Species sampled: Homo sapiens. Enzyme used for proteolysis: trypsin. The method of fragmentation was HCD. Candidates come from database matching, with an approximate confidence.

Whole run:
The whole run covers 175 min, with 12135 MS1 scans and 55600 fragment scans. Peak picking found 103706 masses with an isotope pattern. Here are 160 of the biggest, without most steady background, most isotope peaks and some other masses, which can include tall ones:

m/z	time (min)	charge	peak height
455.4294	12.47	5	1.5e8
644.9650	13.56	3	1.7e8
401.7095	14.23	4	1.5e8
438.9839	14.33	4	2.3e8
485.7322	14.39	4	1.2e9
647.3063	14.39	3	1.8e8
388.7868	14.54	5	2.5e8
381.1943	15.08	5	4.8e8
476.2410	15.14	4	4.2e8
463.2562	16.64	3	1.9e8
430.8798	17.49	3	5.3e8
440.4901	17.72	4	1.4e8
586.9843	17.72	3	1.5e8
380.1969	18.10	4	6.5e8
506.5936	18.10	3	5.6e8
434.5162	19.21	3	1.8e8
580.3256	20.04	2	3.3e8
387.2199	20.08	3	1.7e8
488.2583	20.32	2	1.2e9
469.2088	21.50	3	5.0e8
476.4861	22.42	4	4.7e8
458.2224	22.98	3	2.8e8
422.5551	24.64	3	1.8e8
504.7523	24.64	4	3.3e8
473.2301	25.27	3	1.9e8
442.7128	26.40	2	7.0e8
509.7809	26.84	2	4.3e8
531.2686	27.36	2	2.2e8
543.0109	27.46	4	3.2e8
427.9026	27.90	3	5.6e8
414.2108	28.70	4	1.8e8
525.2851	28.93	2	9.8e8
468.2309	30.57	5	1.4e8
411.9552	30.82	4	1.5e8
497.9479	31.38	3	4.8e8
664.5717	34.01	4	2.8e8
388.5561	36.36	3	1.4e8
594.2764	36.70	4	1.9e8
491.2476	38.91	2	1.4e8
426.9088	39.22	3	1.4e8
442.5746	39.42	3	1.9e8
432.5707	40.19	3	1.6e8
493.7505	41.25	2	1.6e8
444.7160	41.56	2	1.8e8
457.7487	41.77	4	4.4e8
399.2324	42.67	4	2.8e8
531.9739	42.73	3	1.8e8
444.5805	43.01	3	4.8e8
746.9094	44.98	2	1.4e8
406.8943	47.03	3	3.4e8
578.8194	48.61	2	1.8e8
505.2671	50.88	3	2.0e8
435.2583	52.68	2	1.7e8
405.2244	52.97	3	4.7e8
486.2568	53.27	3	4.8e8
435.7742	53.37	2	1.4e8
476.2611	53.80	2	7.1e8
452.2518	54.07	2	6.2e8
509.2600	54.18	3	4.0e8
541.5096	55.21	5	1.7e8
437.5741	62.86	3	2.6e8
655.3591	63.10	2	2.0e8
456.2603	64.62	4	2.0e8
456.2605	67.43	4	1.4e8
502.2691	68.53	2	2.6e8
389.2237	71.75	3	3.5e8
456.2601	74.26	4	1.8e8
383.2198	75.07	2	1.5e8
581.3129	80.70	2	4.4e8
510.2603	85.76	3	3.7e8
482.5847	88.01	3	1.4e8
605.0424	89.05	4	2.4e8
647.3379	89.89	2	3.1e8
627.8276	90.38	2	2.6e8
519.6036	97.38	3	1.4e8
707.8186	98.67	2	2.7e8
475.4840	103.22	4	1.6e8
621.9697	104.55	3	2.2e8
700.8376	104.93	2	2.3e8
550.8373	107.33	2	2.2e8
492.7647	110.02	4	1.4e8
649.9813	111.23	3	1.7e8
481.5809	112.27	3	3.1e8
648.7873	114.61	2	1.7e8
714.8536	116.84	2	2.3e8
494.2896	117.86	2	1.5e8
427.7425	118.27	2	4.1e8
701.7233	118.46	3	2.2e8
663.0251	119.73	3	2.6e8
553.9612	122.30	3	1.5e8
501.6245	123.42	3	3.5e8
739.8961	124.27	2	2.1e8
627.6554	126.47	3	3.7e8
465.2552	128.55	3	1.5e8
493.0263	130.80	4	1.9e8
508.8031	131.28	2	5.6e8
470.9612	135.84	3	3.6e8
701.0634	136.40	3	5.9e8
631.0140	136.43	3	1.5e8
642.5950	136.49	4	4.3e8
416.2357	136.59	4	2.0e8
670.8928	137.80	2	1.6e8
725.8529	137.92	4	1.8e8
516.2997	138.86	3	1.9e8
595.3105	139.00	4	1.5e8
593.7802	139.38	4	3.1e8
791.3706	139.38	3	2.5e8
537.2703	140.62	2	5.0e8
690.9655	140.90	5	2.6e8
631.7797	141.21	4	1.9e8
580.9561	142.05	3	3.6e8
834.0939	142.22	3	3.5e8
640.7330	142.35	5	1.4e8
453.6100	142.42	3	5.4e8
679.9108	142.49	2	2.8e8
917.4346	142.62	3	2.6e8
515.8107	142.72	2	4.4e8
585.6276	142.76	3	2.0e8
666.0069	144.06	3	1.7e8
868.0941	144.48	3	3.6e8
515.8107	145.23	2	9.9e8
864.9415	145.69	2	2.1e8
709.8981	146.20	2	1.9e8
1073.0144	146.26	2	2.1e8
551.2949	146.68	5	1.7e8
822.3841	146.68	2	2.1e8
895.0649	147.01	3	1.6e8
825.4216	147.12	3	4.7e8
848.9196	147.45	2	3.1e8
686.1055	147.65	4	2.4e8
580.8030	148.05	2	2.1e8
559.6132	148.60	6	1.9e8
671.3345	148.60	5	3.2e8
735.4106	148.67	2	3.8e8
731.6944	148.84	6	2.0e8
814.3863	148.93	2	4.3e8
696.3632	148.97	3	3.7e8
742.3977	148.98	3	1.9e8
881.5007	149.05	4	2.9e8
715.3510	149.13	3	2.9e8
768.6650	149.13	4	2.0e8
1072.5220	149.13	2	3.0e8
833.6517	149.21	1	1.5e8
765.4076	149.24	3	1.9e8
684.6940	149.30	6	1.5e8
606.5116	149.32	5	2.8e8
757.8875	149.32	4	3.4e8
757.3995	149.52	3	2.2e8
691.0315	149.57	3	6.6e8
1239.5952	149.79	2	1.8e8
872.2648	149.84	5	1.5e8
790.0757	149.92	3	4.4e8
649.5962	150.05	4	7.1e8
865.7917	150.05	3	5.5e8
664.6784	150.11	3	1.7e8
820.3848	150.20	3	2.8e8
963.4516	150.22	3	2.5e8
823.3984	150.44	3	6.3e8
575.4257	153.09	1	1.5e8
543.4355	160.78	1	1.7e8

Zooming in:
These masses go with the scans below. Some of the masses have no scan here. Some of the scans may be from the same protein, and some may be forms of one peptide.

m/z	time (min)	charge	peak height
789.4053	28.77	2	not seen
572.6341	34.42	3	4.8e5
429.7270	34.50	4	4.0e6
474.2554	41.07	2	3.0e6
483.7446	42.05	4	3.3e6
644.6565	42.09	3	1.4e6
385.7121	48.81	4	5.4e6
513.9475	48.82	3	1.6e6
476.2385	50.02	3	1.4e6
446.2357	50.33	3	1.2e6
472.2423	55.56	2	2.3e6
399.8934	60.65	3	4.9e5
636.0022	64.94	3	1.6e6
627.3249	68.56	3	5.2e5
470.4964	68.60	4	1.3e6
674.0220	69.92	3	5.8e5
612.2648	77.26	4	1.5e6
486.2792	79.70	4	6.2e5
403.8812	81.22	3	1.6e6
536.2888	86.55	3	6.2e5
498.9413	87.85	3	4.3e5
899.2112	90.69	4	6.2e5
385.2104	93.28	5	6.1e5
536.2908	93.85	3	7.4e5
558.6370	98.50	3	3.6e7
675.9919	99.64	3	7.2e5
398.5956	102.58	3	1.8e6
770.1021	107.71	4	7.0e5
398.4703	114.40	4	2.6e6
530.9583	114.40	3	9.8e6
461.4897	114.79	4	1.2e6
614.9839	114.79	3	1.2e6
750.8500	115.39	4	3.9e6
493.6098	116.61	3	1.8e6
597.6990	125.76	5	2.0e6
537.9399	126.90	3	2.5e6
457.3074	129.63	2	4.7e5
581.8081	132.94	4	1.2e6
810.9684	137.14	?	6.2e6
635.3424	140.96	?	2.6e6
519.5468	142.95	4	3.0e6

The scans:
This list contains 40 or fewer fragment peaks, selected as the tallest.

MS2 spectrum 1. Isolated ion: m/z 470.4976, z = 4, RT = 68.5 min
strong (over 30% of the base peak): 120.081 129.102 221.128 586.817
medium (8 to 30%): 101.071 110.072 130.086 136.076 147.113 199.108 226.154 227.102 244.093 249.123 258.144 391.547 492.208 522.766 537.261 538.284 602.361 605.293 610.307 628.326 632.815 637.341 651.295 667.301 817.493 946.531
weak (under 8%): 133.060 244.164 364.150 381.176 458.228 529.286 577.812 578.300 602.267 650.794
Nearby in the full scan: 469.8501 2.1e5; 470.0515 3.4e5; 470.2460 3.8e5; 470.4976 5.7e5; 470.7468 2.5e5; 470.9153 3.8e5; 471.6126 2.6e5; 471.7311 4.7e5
Proposed sequence: TFDQLTPEESKERLGK as its M+1 isotope
Conf.: 0.99
Source protein: Calumenin (CALU, O43852)
Peak identities: 147.113 y1, 602.361 y5, 817.493 y7, 946.531 y8, 586.817 y10^2, 391.547 y10^3, 637.341 y11^2, 249.123 b2, 364.150 b3, 492.208 b4, 605.293 b5, 129.102 y1-H2O, 130.086 y1-NH3, 529.286 y9-H2O^2, 577.812 y10-H2O^2, 578.300 y10-NH3^2, 221.128 a2, 199.108 TP internal, 227.102 PE internal, 244.093 DQ internal, 258.144 KE internal, 101.071 imm Q, 120.081 imm F

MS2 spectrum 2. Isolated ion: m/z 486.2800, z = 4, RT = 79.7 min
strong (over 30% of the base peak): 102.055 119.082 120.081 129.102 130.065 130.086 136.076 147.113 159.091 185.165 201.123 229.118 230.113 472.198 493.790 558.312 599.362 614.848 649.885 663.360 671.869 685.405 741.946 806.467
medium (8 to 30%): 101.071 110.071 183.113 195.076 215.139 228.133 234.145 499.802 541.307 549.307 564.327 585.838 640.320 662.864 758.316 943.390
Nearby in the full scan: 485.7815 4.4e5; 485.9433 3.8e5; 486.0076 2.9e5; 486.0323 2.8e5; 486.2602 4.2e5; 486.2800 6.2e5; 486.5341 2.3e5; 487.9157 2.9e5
Proposed sequence: TQVELATGQLGLRRAAQK as its M+2 isotope
Conf.: 0.90
Source protein: DDB1- and CUL4-associated factor 11 (DCAF11, Q8TEB1)
Peak identities: 147.113 y1, 599.362 y11^2, 649.885 y12^2, 685.405 y13^2, 741.946 y14^2, 806.467 y15^2, 230.113 b2, 129.102 y1-H2O, 130.086 y1-NH3, 101.071 imm Q, 102.055 imm E

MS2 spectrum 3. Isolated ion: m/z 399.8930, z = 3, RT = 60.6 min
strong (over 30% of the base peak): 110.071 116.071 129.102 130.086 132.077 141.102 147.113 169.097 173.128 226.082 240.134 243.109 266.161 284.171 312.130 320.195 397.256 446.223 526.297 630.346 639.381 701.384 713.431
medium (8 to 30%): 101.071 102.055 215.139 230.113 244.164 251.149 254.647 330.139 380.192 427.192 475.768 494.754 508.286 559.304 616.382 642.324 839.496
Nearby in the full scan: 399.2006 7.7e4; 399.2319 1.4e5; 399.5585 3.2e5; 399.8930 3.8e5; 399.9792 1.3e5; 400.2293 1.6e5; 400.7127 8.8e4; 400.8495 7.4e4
Proposed sequence: unidentified

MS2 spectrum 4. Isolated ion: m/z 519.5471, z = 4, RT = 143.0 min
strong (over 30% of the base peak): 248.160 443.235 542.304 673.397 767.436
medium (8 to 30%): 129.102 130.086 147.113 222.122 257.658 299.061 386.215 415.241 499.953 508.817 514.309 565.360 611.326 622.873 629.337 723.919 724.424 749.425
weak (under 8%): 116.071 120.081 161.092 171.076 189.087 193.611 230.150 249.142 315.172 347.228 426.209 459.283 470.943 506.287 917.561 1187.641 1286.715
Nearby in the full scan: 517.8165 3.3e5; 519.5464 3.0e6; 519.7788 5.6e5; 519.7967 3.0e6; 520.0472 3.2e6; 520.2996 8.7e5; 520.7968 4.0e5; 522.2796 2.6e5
Proposed sequence: RTQGVSTTDLVGRMLLVTK
Conf.: 0.99
Source protein: Ethanolamine-phosphate cytidylyltransferase (PCYT2, Q99447)
Peak identities: 147.113 y1, 248.160 y2, 347.228 y3, 917.561 y8, 459.283 y8^2, 508.817 y9^2, 565.360 y10^2, 622.873 y11^2, 673.397 y12^2, 723.919 y13^2, 767.436 y14^2, 386.215 b3, 193.611 b3^2, 443.235 b4, 222.122 b4^2, 542.304 b5, 629.337 b6, 315.172 b6^2, 129.102 y1-H2O, 130.086 y1-NH3, 230.150 y2-H2O, 116.071 y2-NH3^2, 426.209 b4-NH3, 611.326 b6-H2O, 415.241 a4, 514.309 a5, 161.092 ST-CO internal, 171.076 ST-H2O internal, 189.087 ST internal, 724.424 y13^2 M+1

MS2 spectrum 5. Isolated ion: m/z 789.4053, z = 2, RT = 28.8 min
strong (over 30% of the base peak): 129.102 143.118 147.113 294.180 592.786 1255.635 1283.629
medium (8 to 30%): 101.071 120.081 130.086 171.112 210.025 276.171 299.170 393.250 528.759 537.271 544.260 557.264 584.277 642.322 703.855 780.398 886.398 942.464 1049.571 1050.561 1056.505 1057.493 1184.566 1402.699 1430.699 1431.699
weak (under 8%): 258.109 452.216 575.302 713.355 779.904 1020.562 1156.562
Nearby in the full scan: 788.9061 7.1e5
Proposed sequence: AVQEERTQNQVFK as its M+1 isotope
Conf.: 0.99
Source protein: Calcium-binding and coiled-coil domain-containing protein 1 (CALCOCO1, Q9P1Z2)
Peak identities: 147.113 y1, 294.180 y2, 393.250 y3, 1020.562 y8, 575.302 y9^2, 703.855 y11^2, 171.112 b2, 299.170 b3, 557.264 b5, 713.355 b6, 942.464 b8, 1056.505 b9, 528.759 b9^2, 1184.566 b10, 592.786 b10^2, 1283.629 b11, 642.322 b11^2, 1430.699 b12, 129.102 y1-H2O, 130.086 y1-NH3, 276.171 y2-H2O, 584.277 b10-NH3^2, 143.118 a2, 1255.635 a11, 1402.699 a12, 779.904 prec-H2O^2, 780.398 prec-NH3^2, 258.109 QE internal, 101.071 imm Q, 120.081 imm F, 1431.699 b12 M+1

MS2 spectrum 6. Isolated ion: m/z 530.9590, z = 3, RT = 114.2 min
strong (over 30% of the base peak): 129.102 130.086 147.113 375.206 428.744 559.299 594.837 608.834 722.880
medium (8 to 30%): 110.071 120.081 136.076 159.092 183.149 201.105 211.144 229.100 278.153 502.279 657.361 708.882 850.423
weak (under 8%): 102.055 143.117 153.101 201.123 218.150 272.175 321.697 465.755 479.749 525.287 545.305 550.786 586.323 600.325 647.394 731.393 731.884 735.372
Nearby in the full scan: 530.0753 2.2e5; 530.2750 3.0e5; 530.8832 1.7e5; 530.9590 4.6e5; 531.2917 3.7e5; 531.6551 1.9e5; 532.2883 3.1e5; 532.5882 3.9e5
Proposed sequence: RVVMRVDFNVPMK
Conf.: 0.99
Source protein: Phosphoglycerate kinase 1 (PGK1, P00558)
Peak identities: 147.113 y1, 278.153 y2, 375.206 y3, 321.697 b5^2, 428.744 b7^2, 502.279 b8^2, 559.299 b9^2, 608.834 b10^2, 657.361 b11^2, 722.880 b12^2, 129.102 y1-H2O, 130.086 y1-NH3, 708.882 y12-H2O^2, 120.081 b2-NH3^2, 550.786 b9-NH3^2, 600.325 b10-NH3^2, 525.287 prec-NH3^3, 201.105 PM-CO internal, 229.100 PM internal

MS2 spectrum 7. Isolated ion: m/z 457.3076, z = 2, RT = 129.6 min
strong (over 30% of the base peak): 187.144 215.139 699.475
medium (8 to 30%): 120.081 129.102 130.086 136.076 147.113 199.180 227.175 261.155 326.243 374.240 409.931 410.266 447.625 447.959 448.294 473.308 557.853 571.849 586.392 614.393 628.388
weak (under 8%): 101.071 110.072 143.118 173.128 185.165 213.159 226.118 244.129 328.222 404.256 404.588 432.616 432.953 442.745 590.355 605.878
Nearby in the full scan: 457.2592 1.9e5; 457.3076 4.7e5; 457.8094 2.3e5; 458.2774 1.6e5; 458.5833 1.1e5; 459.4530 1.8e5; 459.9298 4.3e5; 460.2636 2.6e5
Proposed sequence: TLLLVLNK
Conf.: 0.99
Source protein: High affinity nerve growth factor receptor (NTRK1, P04629) (or a close relative)
Peak identities: 147.113 y1, 261.155 y2, 374.240 y3, 473.308 y4, 586.392 y5, 699.475 y6, 215.139 b2, 328.222 b3, 129.102 y1-H2O, 130.086 y1-NH3, 244.129 y2-NH3, 187.144 a2, 185.165 LV-CO internal, 199.180 LL-CO internal, 213.159 LV internal, 227.175 LL internal, 326.243 LLV internal

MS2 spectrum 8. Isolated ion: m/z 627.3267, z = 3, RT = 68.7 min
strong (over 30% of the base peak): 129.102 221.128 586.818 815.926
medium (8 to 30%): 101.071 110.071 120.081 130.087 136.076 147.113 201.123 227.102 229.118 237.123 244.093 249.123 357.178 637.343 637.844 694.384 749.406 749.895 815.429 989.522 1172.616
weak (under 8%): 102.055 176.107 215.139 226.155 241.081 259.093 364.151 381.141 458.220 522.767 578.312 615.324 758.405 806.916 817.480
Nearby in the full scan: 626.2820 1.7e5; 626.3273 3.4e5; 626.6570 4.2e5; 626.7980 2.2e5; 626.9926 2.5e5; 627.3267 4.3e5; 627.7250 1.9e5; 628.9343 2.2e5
Proposed sequence: TFDQLTPEESKERLGK as its M+2 isotope
Conf.: 0.90
Source protein: Calumenin (CALU, O43852)
Peak identities: 147.113 y1, 817.480 y7, 1172.616 y10, 586.818 y10^2, 637.343 y11^2, 815.429 y14^2, 249.123 b2, 364.151 b3, 129.102 y1-H2O, 130.087 y1-NH3, 578.312 y10-NH3^2, 749.406 y13-NH3^2, 806.916 y14-NH3^2, 221.128 a2, 215.139 LT internal, 227.102 PE internal, 241.081 EE-H2O internal, 244.093 DQ internal, 259.093 EE internal, 357.178 DQL internal, 101.071 imm Q, 102.055 imm E, 120.081 imm F, 637.844 y11^2 M+1, 815.926 y14^2 M+1

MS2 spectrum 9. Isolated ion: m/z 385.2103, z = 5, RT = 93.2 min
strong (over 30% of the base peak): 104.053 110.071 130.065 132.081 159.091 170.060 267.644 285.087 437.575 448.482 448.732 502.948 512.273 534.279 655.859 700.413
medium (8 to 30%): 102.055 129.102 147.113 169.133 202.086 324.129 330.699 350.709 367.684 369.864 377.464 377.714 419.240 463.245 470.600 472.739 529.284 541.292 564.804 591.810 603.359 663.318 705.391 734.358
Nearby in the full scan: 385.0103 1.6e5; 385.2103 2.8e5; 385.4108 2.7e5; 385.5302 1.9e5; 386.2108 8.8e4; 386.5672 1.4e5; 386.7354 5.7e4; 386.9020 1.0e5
Proposed sequence: IWDPVHRVALAEAC(cam)RK as its M+1 isotope
Conf.: 0.99
Source protein: Tripeptidyl-peptidase 2 (TPP2, P29144)
Peak identities: 147.113 y1, 463.245 y3, 534.279 y4, 267.644 y4^2, 663.318 y5, 734.358 y6, 367.684 y6^2, 655.859 y11^2, 437.575 y11^3, 705.391 y12^2, 470.600 y12^3, 502.948 y13^3, 541.292 y14^3, 129.102 y1-H2O, 529.284 b9-NH3^2, 102.055 imm E, 110.071 imm H, 159.091 imm W

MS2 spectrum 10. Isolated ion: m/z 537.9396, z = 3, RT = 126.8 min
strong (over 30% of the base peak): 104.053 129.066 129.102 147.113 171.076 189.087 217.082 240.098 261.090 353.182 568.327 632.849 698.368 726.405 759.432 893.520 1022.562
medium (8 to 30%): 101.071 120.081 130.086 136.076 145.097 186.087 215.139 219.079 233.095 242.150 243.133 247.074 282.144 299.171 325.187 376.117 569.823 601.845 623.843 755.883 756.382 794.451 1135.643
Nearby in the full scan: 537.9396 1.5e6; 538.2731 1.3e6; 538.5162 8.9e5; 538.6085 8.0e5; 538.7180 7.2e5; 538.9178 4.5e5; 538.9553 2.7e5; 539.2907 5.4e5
Proposed sequence: TDMELEVLRYTNK
Conf.: 0.99
Source protein: Xaa-Pro dipeptidase (PEPD, P12955)
Peak identities: 147.113 y1, 794.451 y6, 893.520 y7, 1022.562 y8, 1135.643 y9, 568.327 y9^2, 632.849 y10^2, 698.368 y11^2, 755.883 y12^2, 217.082 b2, 129.102 y1-H2O, 130.086 y1-NH3, 623.843 y10-H2O^2, 189.087 a2, 215.139 EL-CO internal, 219.079 DM-CO internal, 233.095 ME-CO internal, 243.133 EL internal, 247.074 DM internal, 261.090 ME internal, 376.117 DME internal, 104.053 imm M, 136.076 imm Y, 756.382 y12^2 M+1

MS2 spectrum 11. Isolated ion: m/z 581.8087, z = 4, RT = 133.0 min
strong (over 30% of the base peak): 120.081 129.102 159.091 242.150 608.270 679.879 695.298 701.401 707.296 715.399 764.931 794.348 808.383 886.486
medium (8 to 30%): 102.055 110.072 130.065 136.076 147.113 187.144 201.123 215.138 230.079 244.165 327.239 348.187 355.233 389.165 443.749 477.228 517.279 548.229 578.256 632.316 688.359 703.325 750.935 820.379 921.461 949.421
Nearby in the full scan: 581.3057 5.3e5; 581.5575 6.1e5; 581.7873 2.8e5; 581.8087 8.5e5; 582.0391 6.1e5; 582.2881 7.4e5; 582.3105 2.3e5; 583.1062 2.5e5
Proposed sequence: TISFRSRVLPSNAVWMENSK as its M+2 isotope
Conf.: 0.90
Source protein: Acyl-coenzyme A thioesterase 9, mitochondrial (ACOT9, Q9Y305)
Peak identities: 147.113 y1, 348.187 y3, 477.228 y4, 608.270 y5, 794.348 y6, 215.138 b2, 679.879 b12^2, 715.399 b13^2, 764.931 b14^2, 129.102 y1-H2O, 389.165 y6-NH3^2, 187.144 a2, 102.055 imm E, 120.081 imm F, 159.091 imm W

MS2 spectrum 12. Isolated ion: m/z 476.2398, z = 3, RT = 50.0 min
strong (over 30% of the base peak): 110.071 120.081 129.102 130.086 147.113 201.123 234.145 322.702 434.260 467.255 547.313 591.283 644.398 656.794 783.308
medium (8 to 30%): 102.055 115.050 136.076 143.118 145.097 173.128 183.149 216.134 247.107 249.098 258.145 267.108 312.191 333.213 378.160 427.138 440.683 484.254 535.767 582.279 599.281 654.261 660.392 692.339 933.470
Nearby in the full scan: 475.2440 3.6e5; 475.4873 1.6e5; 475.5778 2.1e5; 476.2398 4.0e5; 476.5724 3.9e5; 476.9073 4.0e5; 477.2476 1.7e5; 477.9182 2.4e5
Proposed sequence: GGLEHC(cam)EPLTVSK
Conf.: 0.99
Source protein: Protein Shroom4 (SHROOM4, Q9ULL8)
Peak identities: 147.113 y1, 234.145 y2, 333.213 y3, 434.260 y4, 644.398 y6, 322.702 y6^2, 933.470 y8, 535.767 y9^2, 115.050 b2, 654.261 b6, 783.308 b7, 440.683 b8^2, 129.102 y1-H2O, 130.086 y1-NH3, 216.134 y2-H2O, 591.283 y10-H2O^2, 173.128 TV-CO internal, 201.123 TV internal, 249.098 EH-H2O internal, 267.108 EH internal, 312.191 PLT internal, 427.138 EHC(cam) internal, 102.055 imm E, 110.071 imm H

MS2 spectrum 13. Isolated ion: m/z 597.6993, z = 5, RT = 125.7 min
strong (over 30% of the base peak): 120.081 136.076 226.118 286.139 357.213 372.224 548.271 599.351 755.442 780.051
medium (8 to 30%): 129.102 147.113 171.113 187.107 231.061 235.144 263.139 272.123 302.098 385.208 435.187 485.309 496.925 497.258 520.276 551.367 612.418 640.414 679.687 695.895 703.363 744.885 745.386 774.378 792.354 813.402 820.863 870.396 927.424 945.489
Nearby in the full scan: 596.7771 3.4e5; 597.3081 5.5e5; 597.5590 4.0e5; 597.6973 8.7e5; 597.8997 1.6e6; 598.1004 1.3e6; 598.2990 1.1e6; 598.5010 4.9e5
Proposed sequence: LGDVYVN(deam)DAFGTAHRAHSSMVGVNLPQK
Conf.: 0.35
Source protein: Phosphoglycerate kinase 1 (PGK1, P00558), if the peptide is right
Peak identities: 147.113 y1, 372.224 y3, 485.309 y4, 599.351 y5, 755.442 y7, 945.489 y18^2, 679.687 y19^3, 703.363 y20^3, 780.051 y22^3, 171.113 b2, 286.139 b3, 385.208 b4, 548.271 b5, 129.102 y1-H2O, 357.213 a4, 520.276 a5, 226.118 PQ internal, 231.061 N(deam)D internal, 235.144 VY-CO internal, 263.139 VY internal, 272.123 GDV internal, 302.098 N(deam)DA internal, 435.187 GDVY internal, 120.081 imm F, 136.076 imm Y

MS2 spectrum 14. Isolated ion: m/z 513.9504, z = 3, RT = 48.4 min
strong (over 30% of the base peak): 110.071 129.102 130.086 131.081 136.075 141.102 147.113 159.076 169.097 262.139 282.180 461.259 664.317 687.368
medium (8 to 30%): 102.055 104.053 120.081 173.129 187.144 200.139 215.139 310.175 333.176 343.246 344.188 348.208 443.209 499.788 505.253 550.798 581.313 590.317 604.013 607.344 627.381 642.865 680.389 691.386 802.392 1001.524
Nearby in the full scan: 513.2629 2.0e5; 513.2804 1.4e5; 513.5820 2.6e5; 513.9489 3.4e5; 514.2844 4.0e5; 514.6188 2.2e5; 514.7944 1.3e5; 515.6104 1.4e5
Proposed sequence: ASPALVAKDPGTVAN(deam)K
Conf.: 0.99
Source protein: Signal transducing adapter molecule 1 (STAM, Q92783)
Peak identities: 147.113 y1, 262.139 y2, 333.176 y3, 590.317 y6, 687.368 y7, 344.188 y7^2, 802.392 y8, 1001.524 y10, 550.798 y11^2, 607.344 y12^2, 642.865 y13^2, 691.386 y14^2, 461.259 y14^3, 159.076 b2, 129.102 y1-H2O, 130.086 y1-NH3, 131.081 a2, 282.180 PAL internal

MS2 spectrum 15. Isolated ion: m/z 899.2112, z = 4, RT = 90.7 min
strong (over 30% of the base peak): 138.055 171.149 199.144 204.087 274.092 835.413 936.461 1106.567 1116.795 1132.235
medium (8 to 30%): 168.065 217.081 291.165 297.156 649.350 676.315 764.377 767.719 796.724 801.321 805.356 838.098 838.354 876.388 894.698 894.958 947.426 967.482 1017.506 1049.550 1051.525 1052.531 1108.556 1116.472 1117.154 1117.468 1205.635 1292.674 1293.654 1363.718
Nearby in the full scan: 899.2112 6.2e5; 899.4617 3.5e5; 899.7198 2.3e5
Proposed sequence: VVASSTGHLADSSRGPPAKDPAQASVGLTADSTGLSGK as its M+1 isotope
Conf.: 0.90
Source protein: Serine/threonine-protein kinase WNK2 (WNK2, Q9Y3S1)
Peak identities: 291.165 y3, 649.350 y7, 764.377 y8, 835.413 y9, 936.461 y10, 1049.550 y11, 1106.567 y12, 1205.635 y13, 1292.674 y14, 1363.718 y15, 1108.556 y35^3, 1132.235 y36^3, 199.144 b2, 967.482 b20^2, 1051.525 b22^2, 767.719 b24^3, 796.724 b25^3, 171.149 a2, 894.698 prec-NH3^4, 297.156 PAQ internal

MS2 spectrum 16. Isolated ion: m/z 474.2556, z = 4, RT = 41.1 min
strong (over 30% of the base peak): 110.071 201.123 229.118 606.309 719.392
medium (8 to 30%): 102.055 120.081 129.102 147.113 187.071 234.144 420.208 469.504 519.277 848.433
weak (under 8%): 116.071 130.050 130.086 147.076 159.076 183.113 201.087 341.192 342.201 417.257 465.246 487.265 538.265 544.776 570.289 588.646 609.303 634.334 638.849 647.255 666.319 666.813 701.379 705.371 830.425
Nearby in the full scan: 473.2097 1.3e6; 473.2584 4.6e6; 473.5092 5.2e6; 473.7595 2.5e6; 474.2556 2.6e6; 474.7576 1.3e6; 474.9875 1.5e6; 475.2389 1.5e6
Proposed sequence: no reliable match

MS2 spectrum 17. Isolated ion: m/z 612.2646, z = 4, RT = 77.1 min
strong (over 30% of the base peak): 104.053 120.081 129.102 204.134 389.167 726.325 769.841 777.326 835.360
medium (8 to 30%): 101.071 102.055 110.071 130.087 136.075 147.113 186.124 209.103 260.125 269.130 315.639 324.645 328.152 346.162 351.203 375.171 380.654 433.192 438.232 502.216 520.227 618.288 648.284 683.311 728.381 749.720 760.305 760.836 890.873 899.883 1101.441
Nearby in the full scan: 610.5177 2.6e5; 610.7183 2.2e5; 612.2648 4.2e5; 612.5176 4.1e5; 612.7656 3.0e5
Proposed sequence: AHHSSQEMSSEYREYADSFGK
Conf.: 0.99
Source protein: Ethanolamine-phosphate cytidylyltransferase (PCYT2, Q99447)
Peak identities: 147.113 y1, 204.134 y2, 351.203 y3, 438.232 y4, 618.288 y10^2, 726.325 y12^2, 769.841 y13^2, 835.360 y14^2, 899.883 y15^2, 209.103 b2, 346.162 b3, 433.192 b4, 520.227 b5, 648.284 b6, 324.645 b6^2, 777.326 b7, 389.167 b7^2, 129.102 y1-H2O, 130.087 y1-NH3, 186.124 y2-H2O, 760.836 y13-H2O^2, 890.873 y15-H2O^2, 328.152 b3-H2O, 502.216 b5-H2O, 315.639 b6-H2O^2, 760.305 b7-NH3, 380.654 b7-NH3^2, 101.071 imm Q, 102.055 imm E, 104.053 imm M, 110.071 imm H, 120.081 imm F, 136.075 imm Y

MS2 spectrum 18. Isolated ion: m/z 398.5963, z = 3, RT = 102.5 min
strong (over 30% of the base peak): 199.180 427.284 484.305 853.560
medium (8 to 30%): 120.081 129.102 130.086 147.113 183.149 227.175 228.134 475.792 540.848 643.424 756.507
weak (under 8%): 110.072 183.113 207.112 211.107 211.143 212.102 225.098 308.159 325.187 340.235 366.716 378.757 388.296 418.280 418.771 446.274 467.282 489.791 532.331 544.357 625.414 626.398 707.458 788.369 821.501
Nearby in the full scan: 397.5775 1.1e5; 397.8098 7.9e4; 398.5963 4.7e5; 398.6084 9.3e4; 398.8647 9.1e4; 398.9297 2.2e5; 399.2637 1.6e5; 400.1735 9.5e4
Proposed sequence: LLNPLVRQLK
Conf.: 0.99
Source protein: Serine/threonine-protein kinase WNK2 (WNK2, Q9Y3S1)
Peak identities: 147.113 y1, 544.357 y4, 643.424 y5, 756.507 y6, 378.757 y6^2, 853.560 y7, 427.284 y7^2, 484.305 y8^2, 540.848 y9^2, 227.175 b2, 129.102 y1-H2O, 130.086 y1-NH3, 626.398 y5-NH3, 418.771 y7-NH3^2, 475.792 y8-NH3^2, 532.331 y9-NH3^2, 199.180 a2, 183.149 PL-CO internal, 211.143 PL internal, 212.102 NP internal, 228.134 LN internal, 325.187 LNP internal, 707.458 PLVRQL internal

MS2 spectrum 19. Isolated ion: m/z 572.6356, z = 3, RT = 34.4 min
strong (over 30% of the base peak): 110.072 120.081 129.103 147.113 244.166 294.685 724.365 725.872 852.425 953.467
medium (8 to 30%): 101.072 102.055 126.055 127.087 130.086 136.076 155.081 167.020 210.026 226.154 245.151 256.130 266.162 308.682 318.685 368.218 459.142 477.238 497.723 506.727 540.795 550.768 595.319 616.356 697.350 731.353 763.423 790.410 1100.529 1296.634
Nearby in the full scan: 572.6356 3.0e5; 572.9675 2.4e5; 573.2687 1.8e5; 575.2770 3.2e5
Proposed sequence: HKGPPVFTQEERYK
Conf.: 0.99
Source protein: Ethanolamine-phosphate cytidylyltransferase (PCYT2, Q99447)
Peak identities: 147.113 y1, 595.319 y4, 724.365 y5, 852.425 y6, 953.467 y7, 477.238 y7^2, 1100.529 y8, 550.768 y8^2, 1296.634 y10, 697.350 y11^2, 725.872 y12^2, 266.162 b2, 616.356 b6, 308.682 b6^2, 763.423 b7, 129.103 y1-H2O, 130.086 y1-NH3, 127.087 GP-CO internal, 155.081 GP internal, 101.072 imm Q, 102.055 imm E, 110.072 imm H, 120.081 imm F, 136.076 imm Y

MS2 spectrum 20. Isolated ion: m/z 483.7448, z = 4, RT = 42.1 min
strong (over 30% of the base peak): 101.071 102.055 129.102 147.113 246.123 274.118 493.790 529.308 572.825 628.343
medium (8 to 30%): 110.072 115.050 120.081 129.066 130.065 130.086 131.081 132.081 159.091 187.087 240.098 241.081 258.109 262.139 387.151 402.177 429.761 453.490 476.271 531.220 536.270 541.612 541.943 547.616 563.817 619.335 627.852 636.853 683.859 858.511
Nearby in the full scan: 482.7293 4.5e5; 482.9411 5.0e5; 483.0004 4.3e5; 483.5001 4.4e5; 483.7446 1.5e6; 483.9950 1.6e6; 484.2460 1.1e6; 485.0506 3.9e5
Proposed sequence: SWQEEQSAQAQRLKDK
Conf.: 0.99
Source protein: Calcium-binding and coiled-coil domain-containing protein 1 (CALCOCO1, Q9P1Z2)
Peak identities: 147.113 y1, 262.139 y2, 858.511 y7, 429.761 y7^2, 493.790 y8^2, 529.308 y9^2, 572.825 y10^2, 636.853 y11^2, 274.118 b2, 402.177 b3, 531.220 b4, 129.102 y1-H2O, 130.086 y1-NH3, 563.817 y10-H2O^2, 627.852 y11-H2O^2, 628.343 y11-NH3^2, 246.123 a2, 240.098 QE-H2O internal, 258.109 QE internal, 387.151 QEE internal, 101.071 imm Q, 102.055 imm E, 159.091 imm W

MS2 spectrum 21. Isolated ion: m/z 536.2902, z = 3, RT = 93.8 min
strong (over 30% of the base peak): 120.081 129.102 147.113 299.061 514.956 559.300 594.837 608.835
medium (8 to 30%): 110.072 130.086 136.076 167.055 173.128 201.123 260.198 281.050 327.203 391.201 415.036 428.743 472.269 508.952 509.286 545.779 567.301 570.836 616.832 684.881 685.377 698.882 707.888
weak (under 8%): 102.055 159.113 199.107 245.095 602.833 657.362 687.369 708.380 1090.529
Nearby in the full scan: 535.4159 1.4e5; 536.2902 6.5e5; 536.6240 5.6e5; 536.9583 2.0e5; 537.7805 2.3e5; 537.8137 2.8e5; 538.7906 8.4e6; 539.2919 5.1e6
Relative to scan 6, the neutral mass is about 15.99 Da heavier. Recurring here: scan 6's b7^2, b9^2, b10^2, b11^2 and y1. Shifted by that mass: scan 6's y3 to 391.201.
Proposed sequence: RVVMRVDFNVPM(ox)K
Conf.: 0.90
Source protein: Phosphoglycerate kinase 1 (PGK1, P00558)
Peak identities: 147.113 y1, 391.201 y3, 428.743 b7^2, 559.300 b9^2, 608.835 b10^2, 657.362 b11^2, 129.102 y1-H2O, 130.086 y1-NH3, 327.203 y3-CH4SO, 120.081 b2-NH3^2, 514.956 prec-CH4SO^3

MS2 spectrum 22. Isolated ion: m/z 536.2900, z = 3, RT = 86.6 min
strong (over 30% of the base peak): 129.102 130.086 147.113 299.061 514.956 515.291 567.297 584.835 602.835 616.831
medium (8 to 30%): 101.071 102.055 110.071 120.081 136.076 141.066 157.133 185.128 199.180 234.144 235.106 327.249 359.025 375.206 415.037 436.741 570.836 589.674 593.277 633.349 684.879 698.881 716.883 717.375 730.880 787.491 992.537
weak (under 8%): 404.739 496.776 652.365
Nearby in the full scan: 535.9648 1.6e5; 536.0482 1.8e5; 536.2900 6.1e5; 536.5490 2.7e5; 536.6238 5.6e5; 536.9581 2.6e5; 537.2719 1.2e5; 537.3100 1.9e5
Compared with scan 6, the neutral mass is about 15.99 Da heavier. The peaks in common include that scan's y1 and y3. Shifted by that mass, divided by the ion's charge: scan 6's b7^2 to 436.741, b9^2 to 567.297, b10^2 to 616.831, b12^2 to 730.880.
Proposed sequence: RVVM(ox)RVDFNVPMK
Conf.: 0.90
Source protein: Phosphoglycerate kinase 1 (PGK1, P00558)
Peak identities: 147.113 y1, 375.206 y3, 436.741 b7^2, 567.297 b9^2, 616.831 b10^2, 730.880 b12^2, 129.102 y1-H2O, 130.086 y1-NH3, 120.081 b2-NH3^2, 327.249 a3, 514.956 prec-CH4SO^3, 515.291 prec-CH4SO^3 M+1

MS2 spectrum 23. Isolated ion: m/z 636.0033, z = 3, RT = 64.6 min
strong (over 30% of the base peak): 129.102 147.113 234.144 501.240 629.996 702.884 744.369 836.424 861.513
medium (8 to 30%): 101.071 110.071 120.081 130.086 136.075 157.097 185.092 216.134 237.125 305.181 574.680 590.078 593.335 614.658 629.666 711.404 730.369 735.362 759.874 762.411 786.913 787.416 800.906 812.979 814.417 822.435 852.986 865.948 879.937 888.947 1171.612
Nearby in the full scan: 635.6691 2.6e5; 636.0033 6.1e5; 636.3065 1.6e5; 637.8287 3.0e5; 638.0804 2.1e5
Proposed sequence: RTQDPNTIFRGNSLASK as its M+1 isotope
Conf.: 0.90
Source protein: Ras GTPase-activating protein 3 (RASA3, Q14644)
Peak identities: 147.113 y1, 234.144 y2, 305.181 y3, 702.884 y13^2, 501.240 b4, 744.369 b13^2, 800.906 b14^2, 836.424 b15^2, 879.937 b16^2, 129.102 y1-H2O, 130.086 y1-NH3, 216.134 y2-H2O, 865.948 y16-H2O^2, 735.362 b13-H2O^2, 629.666 prec-H2O^3, 629.996 prec-NH3^3, 101.071 imm Q, 120.081 imm F

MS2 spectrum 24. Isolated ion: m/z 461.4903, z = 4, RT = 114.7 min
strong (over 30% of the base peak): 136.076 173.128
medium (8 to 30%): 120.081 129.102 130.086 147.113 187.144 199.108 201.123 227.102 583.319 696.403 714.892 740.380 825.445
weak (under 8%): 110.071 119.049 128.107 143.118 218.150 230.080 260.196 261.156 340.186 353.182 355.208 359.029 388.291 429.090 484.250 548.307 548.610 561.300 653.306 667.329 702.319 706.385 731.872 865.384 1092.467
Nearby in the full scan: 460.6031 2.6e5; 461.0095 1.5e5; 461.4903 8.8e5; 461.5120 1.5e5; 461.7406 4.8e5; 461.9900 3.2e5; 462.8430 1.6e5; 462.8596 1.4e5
Proposed sequence: SIYGERFPDENFKLK
Conf.: 0.90
Source protein: Peptidyl-prolyl cis-trans isomerase B (PPIB, P23284)
Peak identities: 147.113 y1, 260.196 y2, 388.291 y3, 740.380 y12^2, 201.123 b2, 129.102 y1-H2O, 130.086 y1-NH3, 731.872 y12-NH3^2, 173.128 a2, 120.081 imm F, 136.076 imm Y

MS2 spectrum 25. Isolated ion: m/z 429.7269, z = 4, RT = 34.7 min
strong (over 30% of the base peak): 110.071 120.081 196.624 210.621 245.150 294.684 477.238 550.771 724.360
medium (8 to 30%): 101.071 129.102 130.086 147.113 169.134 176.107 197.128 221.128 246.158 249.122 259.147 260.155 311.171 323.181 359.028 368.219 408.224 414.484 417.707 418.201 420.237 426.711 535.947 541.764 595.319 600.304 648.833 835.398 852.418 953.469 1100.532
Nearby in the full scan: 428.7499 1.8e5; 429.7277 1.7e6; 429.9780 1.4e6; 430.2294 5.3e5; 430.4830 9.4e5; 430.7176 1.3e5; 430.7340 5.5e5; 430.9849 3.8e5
The same neutral mass as scan 19, in a different charge state and at about the same time. Shared peaks include that scan's y1, y4, y5, y6, y7, y7^2, y8 and y8^2.
Proposed sequence: HKGPPVFTQEERYK
Conf.: 0.99
Source protein: Ethanolamine-phosphate cytidylyltransferase (PCYT2, Q99447)
Peak identities: 147.113 y1, 595.319 y4, 724.360 y5, 852.418 y6, 426.711 y6^2, 953.469 y7, 477.238 y7^2, 1100.532 y8, 550.771 y8^2, 600.304 y9^2, 648.833 y10^2, 323.181 b3, 420.237 b4, 210.621 b4^2, 259.147 b5^2, 129.102 y1-H2O, 130.086 y1-NH3, 835.398 y6-NH3, 417.707 y6-H2O^2, 418.201 y6-NH3^2, 541.764 y8-H2O^2, 169.134 PV-CO internal, 197.128 PV internal, 221.128 FT-CO internal, 249.122 FT internal, 101.071 imm Q, 110.071 imm H, 120.081 imm F

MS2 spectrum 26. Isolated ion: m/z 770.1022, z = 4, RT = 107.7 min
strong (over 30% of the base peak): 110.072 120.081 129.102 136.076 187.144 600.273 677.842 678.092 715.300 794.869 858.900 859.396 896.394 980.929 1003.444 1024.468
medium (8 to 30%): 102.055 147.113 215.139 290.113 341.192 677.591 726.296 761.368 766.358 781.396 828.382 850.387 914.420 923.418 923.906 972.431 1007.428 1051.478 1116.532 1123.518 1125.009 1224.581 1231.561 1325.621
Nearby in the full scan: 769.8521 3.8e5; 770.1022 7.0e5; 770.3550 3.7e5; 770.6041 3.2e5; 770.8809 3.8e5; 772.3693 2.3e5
Proposed sequence: GSYLTHEASGLDEQGEAREAFLN(deam)GSDGHK as its M+1 isotope
Conf.: 0.90
Source protein: Cell adhesion molecule 4 (CADM4, Q8NFZ8)
Peak identities: 147.113 y1, 341.192 y3, 600.273 y6, 715.300 y7, 828.382 y8, 766.358 y14^2, 794.869 y15^2, 858.900 y16^2, 923.418 y17^2, 980.929 y18^2, 859.396 b8, 1003.444 b10, 1116.532 b11, 1231.561 b12, 1051.478 b20^2, 1125.009 b21^2, 129.102 y1-H2O, 850.387 y16-NH3^2, 914.420 y17-H2O^2, 972.431 y18-NH3^2, 290.113 b3-H2O, 187.144 LT-CO internal, 215.139 LT internal, 102.055 imm E, 110.072 imm H, 120.081 imm F, 136.076 imm Y

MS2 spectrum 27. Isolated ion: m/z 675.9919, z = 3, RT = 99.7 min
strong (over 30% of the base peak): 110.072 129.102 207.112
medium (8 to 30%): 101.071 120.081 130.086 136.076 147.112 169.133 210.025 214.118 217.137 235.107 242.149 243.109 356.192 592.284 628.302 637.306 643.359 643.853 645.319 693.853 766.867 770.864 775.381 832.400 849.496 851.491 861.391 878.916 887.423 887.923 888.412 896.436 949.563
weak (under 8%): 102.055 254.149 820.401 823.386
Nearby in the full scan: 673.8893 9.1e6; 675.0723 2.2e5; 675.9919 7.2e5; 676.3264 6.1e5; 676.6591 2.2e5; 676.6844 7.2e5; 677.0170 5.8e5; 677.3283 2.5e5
Proposed sequence: SFQNYIRQQSETSTHSI
Conf.: 0.99
Source protein: Ras GTPase-activating protein 3 (RASA3, Q14644)
Peak identities: 356.192 y3, 645.319 y6, 861.391 y8, 637.306 y11^2, 693.853 y12^2, 775.381 y13^2, 832.400 y14^2, 896.436 y15^2, 235.107 b2, 628.302 y11-H2O^2, 766.867 y13-NH3^2, 823.386 y14-H2O^2, 887.423 y15-H2O^2, 887.923 y15-NH3^2, 207.112 a2, 243.109 QN internal, 101.071 imm Q, 102.055 imm E, 110.072 imm H, 120.081 imm F, 136.076 imm Y

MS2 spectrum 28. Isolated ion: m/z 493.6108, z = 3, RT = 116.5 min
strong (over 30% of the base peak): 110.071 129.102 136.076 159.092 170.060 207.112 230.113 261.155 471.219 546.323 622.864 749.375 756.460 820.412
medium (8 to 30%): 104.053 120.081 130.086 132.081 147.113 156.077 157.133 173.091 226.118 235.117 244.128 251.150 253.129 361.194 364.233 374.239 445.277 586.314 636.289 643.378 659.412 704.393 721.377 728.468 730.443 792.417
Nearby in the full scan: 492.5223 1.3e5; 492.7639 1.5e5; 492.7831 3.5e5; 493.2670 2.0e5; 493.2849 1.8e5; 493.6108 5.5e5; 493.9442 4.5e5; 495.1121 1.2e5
Proposed sequence: AYGRMGLALTALNK
Conf.: 0.99
Source protein: Small glutamine-rich tetratricopeptide repeat-containing protein beta (SGTB, Q96EQ0)
Peak identities: 147.113 y1, 261.155 y2, 374.239 y3, 445.277 y4, 546.323 y5, 659.412 y6, 730.443 y7, 622.864 y12^2, 704.393 y13^2, 636.289 b6, 749.375 b7, 820.412 b8, 129.102 y1-H2O, 130.086 y1-NH3, 244.128 y2-NH3, 207.112 a2, 721.377 a7, 792.417 a8, 173.091 TA internal, 104.053 imm M, 136.076 imm Y

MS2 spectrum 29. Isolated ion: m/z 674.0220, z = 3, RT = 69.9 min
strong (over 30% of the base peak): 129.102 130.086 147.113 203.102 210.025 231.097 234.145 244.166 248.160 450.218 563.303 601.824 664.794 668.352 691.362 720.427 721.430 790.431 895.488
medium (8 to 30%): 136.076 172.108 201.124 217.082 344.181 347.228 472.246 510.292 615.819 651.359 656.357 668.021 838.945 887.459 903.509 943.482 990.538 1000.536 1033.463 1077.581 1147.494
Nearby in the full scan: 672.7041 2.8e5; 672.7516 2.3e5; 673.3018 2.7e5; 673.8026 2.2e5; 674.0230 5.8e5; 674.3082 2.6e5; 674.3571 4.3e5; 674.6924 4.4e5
Proposed sequence: TELAREKDSSLVQLSESK
Conf.: 0.99
Source protein: Calcium-binding and coiled-coil domain-containing protein 1 (CALCOCO1, Q9P1Z2)
Peak identities: 147.113 y1, 234.145 y2, 450.218 y4, 563.303 y5, 691.362 y6, 790.431 y7, 903.509 y8, 990.538 y9, 1077.581 y10, 838.945 y15^2, 895.488 y16^2, 231.097 b2, 344.181 b3, 943.482 b8, 472.246 b8^2, 615.819 b11^2, 129.102 y1-H2O, 130.086 y1-NH3, 203.102 a2, 668.021 prec-H2O^3, 668.352 prec-NH3^3, 201.124 SL internal, 217.082 SE internal

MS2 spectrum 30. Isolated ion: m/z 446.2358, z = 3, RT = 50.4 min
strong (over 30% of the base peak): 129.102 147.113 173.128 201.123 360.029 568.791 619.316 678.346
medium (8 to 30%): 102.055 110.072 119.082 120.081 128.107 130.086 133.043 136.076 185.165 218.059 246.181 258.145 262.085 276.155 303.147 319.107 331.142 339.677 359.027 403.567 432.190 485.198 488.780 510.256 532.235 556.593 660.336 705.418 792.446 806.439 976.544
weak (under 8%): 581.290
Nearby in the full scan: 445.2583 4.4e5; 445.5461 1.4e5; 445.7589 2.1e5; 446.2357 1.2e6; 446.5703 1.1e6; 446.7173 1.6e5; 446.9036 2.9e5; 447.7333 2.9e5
Proposed sequence: VTC(cam)GIKPASFEK
Conf.: 0.99
Source protein: Serine/threonine-protein kinase WNK2 (WNK2, Q9Y3S1)
Peak identities: 147.113 y1, 276.155 y2, 510.256 y4, 581.290 y5, 678.346 y6, 339.677 y6^2, 806.439 y7, 976.544 y9, 488.780 y9^2, 568.791 y10^2, 619.316 y11^2, 201.123 b2, 129.102 y1-H2O, 130.086 y1-NH3, 258.145 y2-H2O, 660.336 y6-H2O, 173.128 a2, 218.059 C(cam)G internal, 262.085 TC(cam) internal, 319.107 TC(cam)G internal, 331.142 C(cam)GI internal, 432.190 TC(cam)GI internal, 102.055 imm E, 120.081 imm F, 133.043 imm C(cam)

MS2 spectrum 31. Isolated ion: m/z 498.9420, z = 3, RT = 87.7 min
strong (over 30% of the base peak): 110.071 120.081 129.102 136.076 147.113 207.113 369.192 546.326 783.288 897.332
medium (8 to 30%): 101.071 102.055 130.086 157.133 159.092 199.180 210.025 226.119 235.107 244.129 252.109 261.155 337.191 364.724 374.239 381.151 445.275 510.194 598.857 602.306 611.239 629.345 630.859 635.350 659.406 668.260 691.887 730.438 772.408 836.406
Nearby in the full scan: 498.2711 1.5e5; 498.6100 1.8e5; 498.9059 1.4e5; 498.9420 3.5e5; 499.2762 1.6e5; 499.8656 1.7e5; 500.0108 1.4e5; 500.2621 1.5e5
Relative to scan 28, this peptide measures about 15.99 Da heavier. Shared peaks include that scan's y1, y2, y3, y4, y5, y6 and y7. Shifted by that mass, divided by the ion's charge: scan 28's b8 to 836.406, y12^2 to 630.859.
Proposed sequence: AYGRM(ox)GLALTALNK
Conf.: 0.99
Source protein: Small glutamine-rich tetratricopeptide repeat-containing protein beta (SGTB, Q96EQ0)
Peak identities: 147.113 y1, 261.155 y2, 374.239 y3, 445.275 y4, 546.326 y5, 659.406 y6, 730.438 y7, 630.859 y12^2, 235.107 b2, 836.406 b8, 129.102 y1-H2O, 130.086 y1-NH3, 244.129 y2-NH3, 598.857 y12-CH4SO^2, 772.408 b8-CH4SO, 207.113 a2, 136.076 imm Y

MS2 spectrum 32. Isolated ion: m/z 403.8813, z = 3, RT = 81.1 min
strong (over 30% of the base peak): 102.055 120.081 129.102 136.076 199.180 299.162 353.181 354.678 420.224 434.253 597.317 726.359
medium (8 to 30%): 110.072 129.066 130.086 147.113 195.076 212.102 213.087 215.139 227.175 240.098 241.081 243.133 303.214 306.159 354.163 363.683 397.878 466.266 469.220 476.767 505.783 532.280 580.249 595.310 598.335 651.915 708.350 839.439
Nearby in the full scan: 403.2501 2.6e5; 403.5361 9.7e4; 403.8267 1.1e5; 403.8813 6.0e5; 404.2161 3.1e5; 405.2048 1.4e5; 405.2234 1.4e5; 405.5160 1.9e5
Proposed sequence: QELLEYMRK
Conf.: 0.99
Source protein: Calcium-binding and coiled-coil domain-containing protein 1 (CALCOCO1, Q9P1Z2)
Peak identities: 147.113 y1, 303.214 y2, 434.253 y3, 597.317 y4, 299.162 y4^2, 726.359 y5, 363.683 y5^2, 839.439 y6, 420.224 y6^2, 476.767 y7^2, 129.102 y1-H2O, 130.086 y1-NH3, 708.350 y5-H2O, 354.678 y5-H2O^2, 532.280 y8-H2O^2, 240.098 b2-H2O, 241.081 b2-NH3, 353.181 b3-H2O, 354.163 b3-NH3, 466.266 b4-H2O, 595.310 b5-H2O, 397.878 prec-H2O^3, 199.180 LL-CO internal, 215.139 EL-CO internal, 227.175 LL internal, 243.133 EL internal, 102.055 imm E, 136.076 imm Y

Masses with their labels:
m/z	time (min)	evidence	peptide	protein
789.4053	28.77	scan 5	AVQEERTQNQVFK as its M+1 isotope	CALCOCO1
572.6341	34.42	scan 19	HKGPPVFTQEERYK	PCYT2
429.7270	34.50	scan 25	HKGPPVFTQEERYK	PCYT2
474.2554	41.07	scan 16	unlabelled	-
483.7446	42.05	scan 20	SWQEEQSAQAQRLKDK	CALCOCO1
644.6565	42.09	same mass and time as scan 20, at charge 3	SWQEEQSAQAQRLKDK	CALCOCO1
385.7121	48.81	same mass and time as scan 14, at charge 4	ASPALVAKDPGTVAN(deam)K	STAM
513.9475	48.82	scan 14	ASPALVAKDPGTVAN(deam)K	STAM
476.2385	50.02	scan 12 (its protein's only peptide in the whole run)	GGLEHC(cam)EPLTVSK	SHROOM4 (rests on one peptide)
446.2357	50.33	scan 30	VTC(cam)GIKPASFEK	WNK2
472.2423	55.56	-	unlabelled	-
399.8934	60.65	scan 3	unlabelled	-
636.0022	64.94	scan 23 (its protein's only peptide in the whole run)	RTQDPNTIFRGNSLASK as its M+1 isotope	RASA3 (rests on one peptide)
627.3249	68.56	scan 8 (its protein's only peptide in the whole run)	TFDQLTPEESKERLGK as its M+2 isotope	CALU (rests on one peptide)
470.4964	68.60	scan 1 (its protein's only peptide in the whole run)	TFDQLTPEESKERLGK as its M+1 isotope	CALU (rests on one peptide)
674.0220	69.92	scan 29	TELAREKDSSLVQLSESK	CALCOCO1
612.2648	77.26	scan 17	AHHSSQEMSSEYREYADSFGK	PCYT2
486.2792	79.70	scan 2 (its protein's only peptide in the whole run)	TQVELATGQLGLRRAAQK as its M+2 isotope	DCAF11 (rests on one peptide)
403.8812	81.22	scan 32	QELLEYMRK	CALCOCO1
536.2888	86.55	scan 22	RVVM(ox)RVDFNVPMK	PGK1
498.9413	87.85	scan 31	AYGRM(ox)GLALTALNK	SGTB
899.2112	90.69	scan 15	VVASSTGHLADSSRGPPAKDPAQASVGLTADSTGLSGK as its M+1 isotope	WNK2
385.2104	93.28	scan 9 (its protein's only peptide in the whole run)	IWDPVHRVALAEAC(cam)RK as its M+1 isotope	TPP2 (rests on one peptide)
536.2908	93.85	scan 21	RVVMRVDFNVPM(ox)K	PGK1
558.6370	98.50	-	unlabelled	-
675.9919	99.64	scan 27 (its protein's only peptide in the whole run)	SFQNYIRQQSETSTHSI	RASA3 (rests on one peptide)
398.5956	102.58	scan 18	LLNPLVRQLK	WNK2
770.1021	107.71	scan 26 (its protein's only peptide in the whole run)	GSYLTHEASGLDEQGEAREAFLN(deam)GSDGHK as its M+1 isotope	CADM4 (rests on one peptide)
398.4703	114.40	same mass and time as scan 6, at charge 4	RVVMRVDFNVPMK	PGK1
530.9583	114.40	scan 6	RVVMRVDFNVPMK	PGK1
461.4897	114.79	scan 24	SIYGERFPDENFKLK	PPIB
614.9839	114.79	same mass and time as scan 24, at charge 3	SIYGERFPDENFKLK	PPIB
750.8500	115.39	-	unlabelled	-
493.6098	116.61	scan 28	AYGRMGLALTALNK	SGTB
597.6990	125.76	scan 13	LGDVYVN(deam)DAFGTAHRAHSSMVGVNLPQK (only a guess)	PGK1, if the peptide is right
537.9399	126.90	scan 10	TDMELEVLRYTNK	PEPD
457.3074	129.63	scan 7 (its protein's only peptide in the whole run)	TLLLVLNK	NTRK1 (or a close relative) (rests on one peptide)
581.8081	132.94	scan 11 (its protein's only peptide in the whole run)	TISFRSRVLPSNAVWMENSK as its M+2 isotope	ACOT9 (rests on one peptide)
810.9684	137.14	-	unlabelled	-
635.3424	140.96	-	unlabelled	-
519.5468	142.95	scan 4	RTQGVSTTDLVGRMLLVTK	PCYT2

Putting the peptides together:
- Scans 4, 17, 19 and 25: 3 peptides of Ethanolamine-phosphate cytidylyltransferase (PCYT2, Q99447). These scans cover residues 65-78 and 140-179 of its 389 residues.
- Scans 5, 20, 29 and 32: 4 peptides of Calcium-binding and coiled-coil domain-containing protein 1 (CALCOCO1, Q9P1Z2). These scans cover residues 305-320, 439-469 and 494-502 of its 691 residues.
- Scans 15, 18 and 30: 3 peptides of Serine/threonine-protein kinase WNK2 (WNK2, Q9Y3S1). These scans cover residues 409-420 and 1996-2043 of its 2297 residues.
- Scans 23 and 27: 2 peptides of Ras GTPase-activating protein 3 (RASA3, Q14644). These scans cover residues 362-378 and 818-834 of its 834 residues.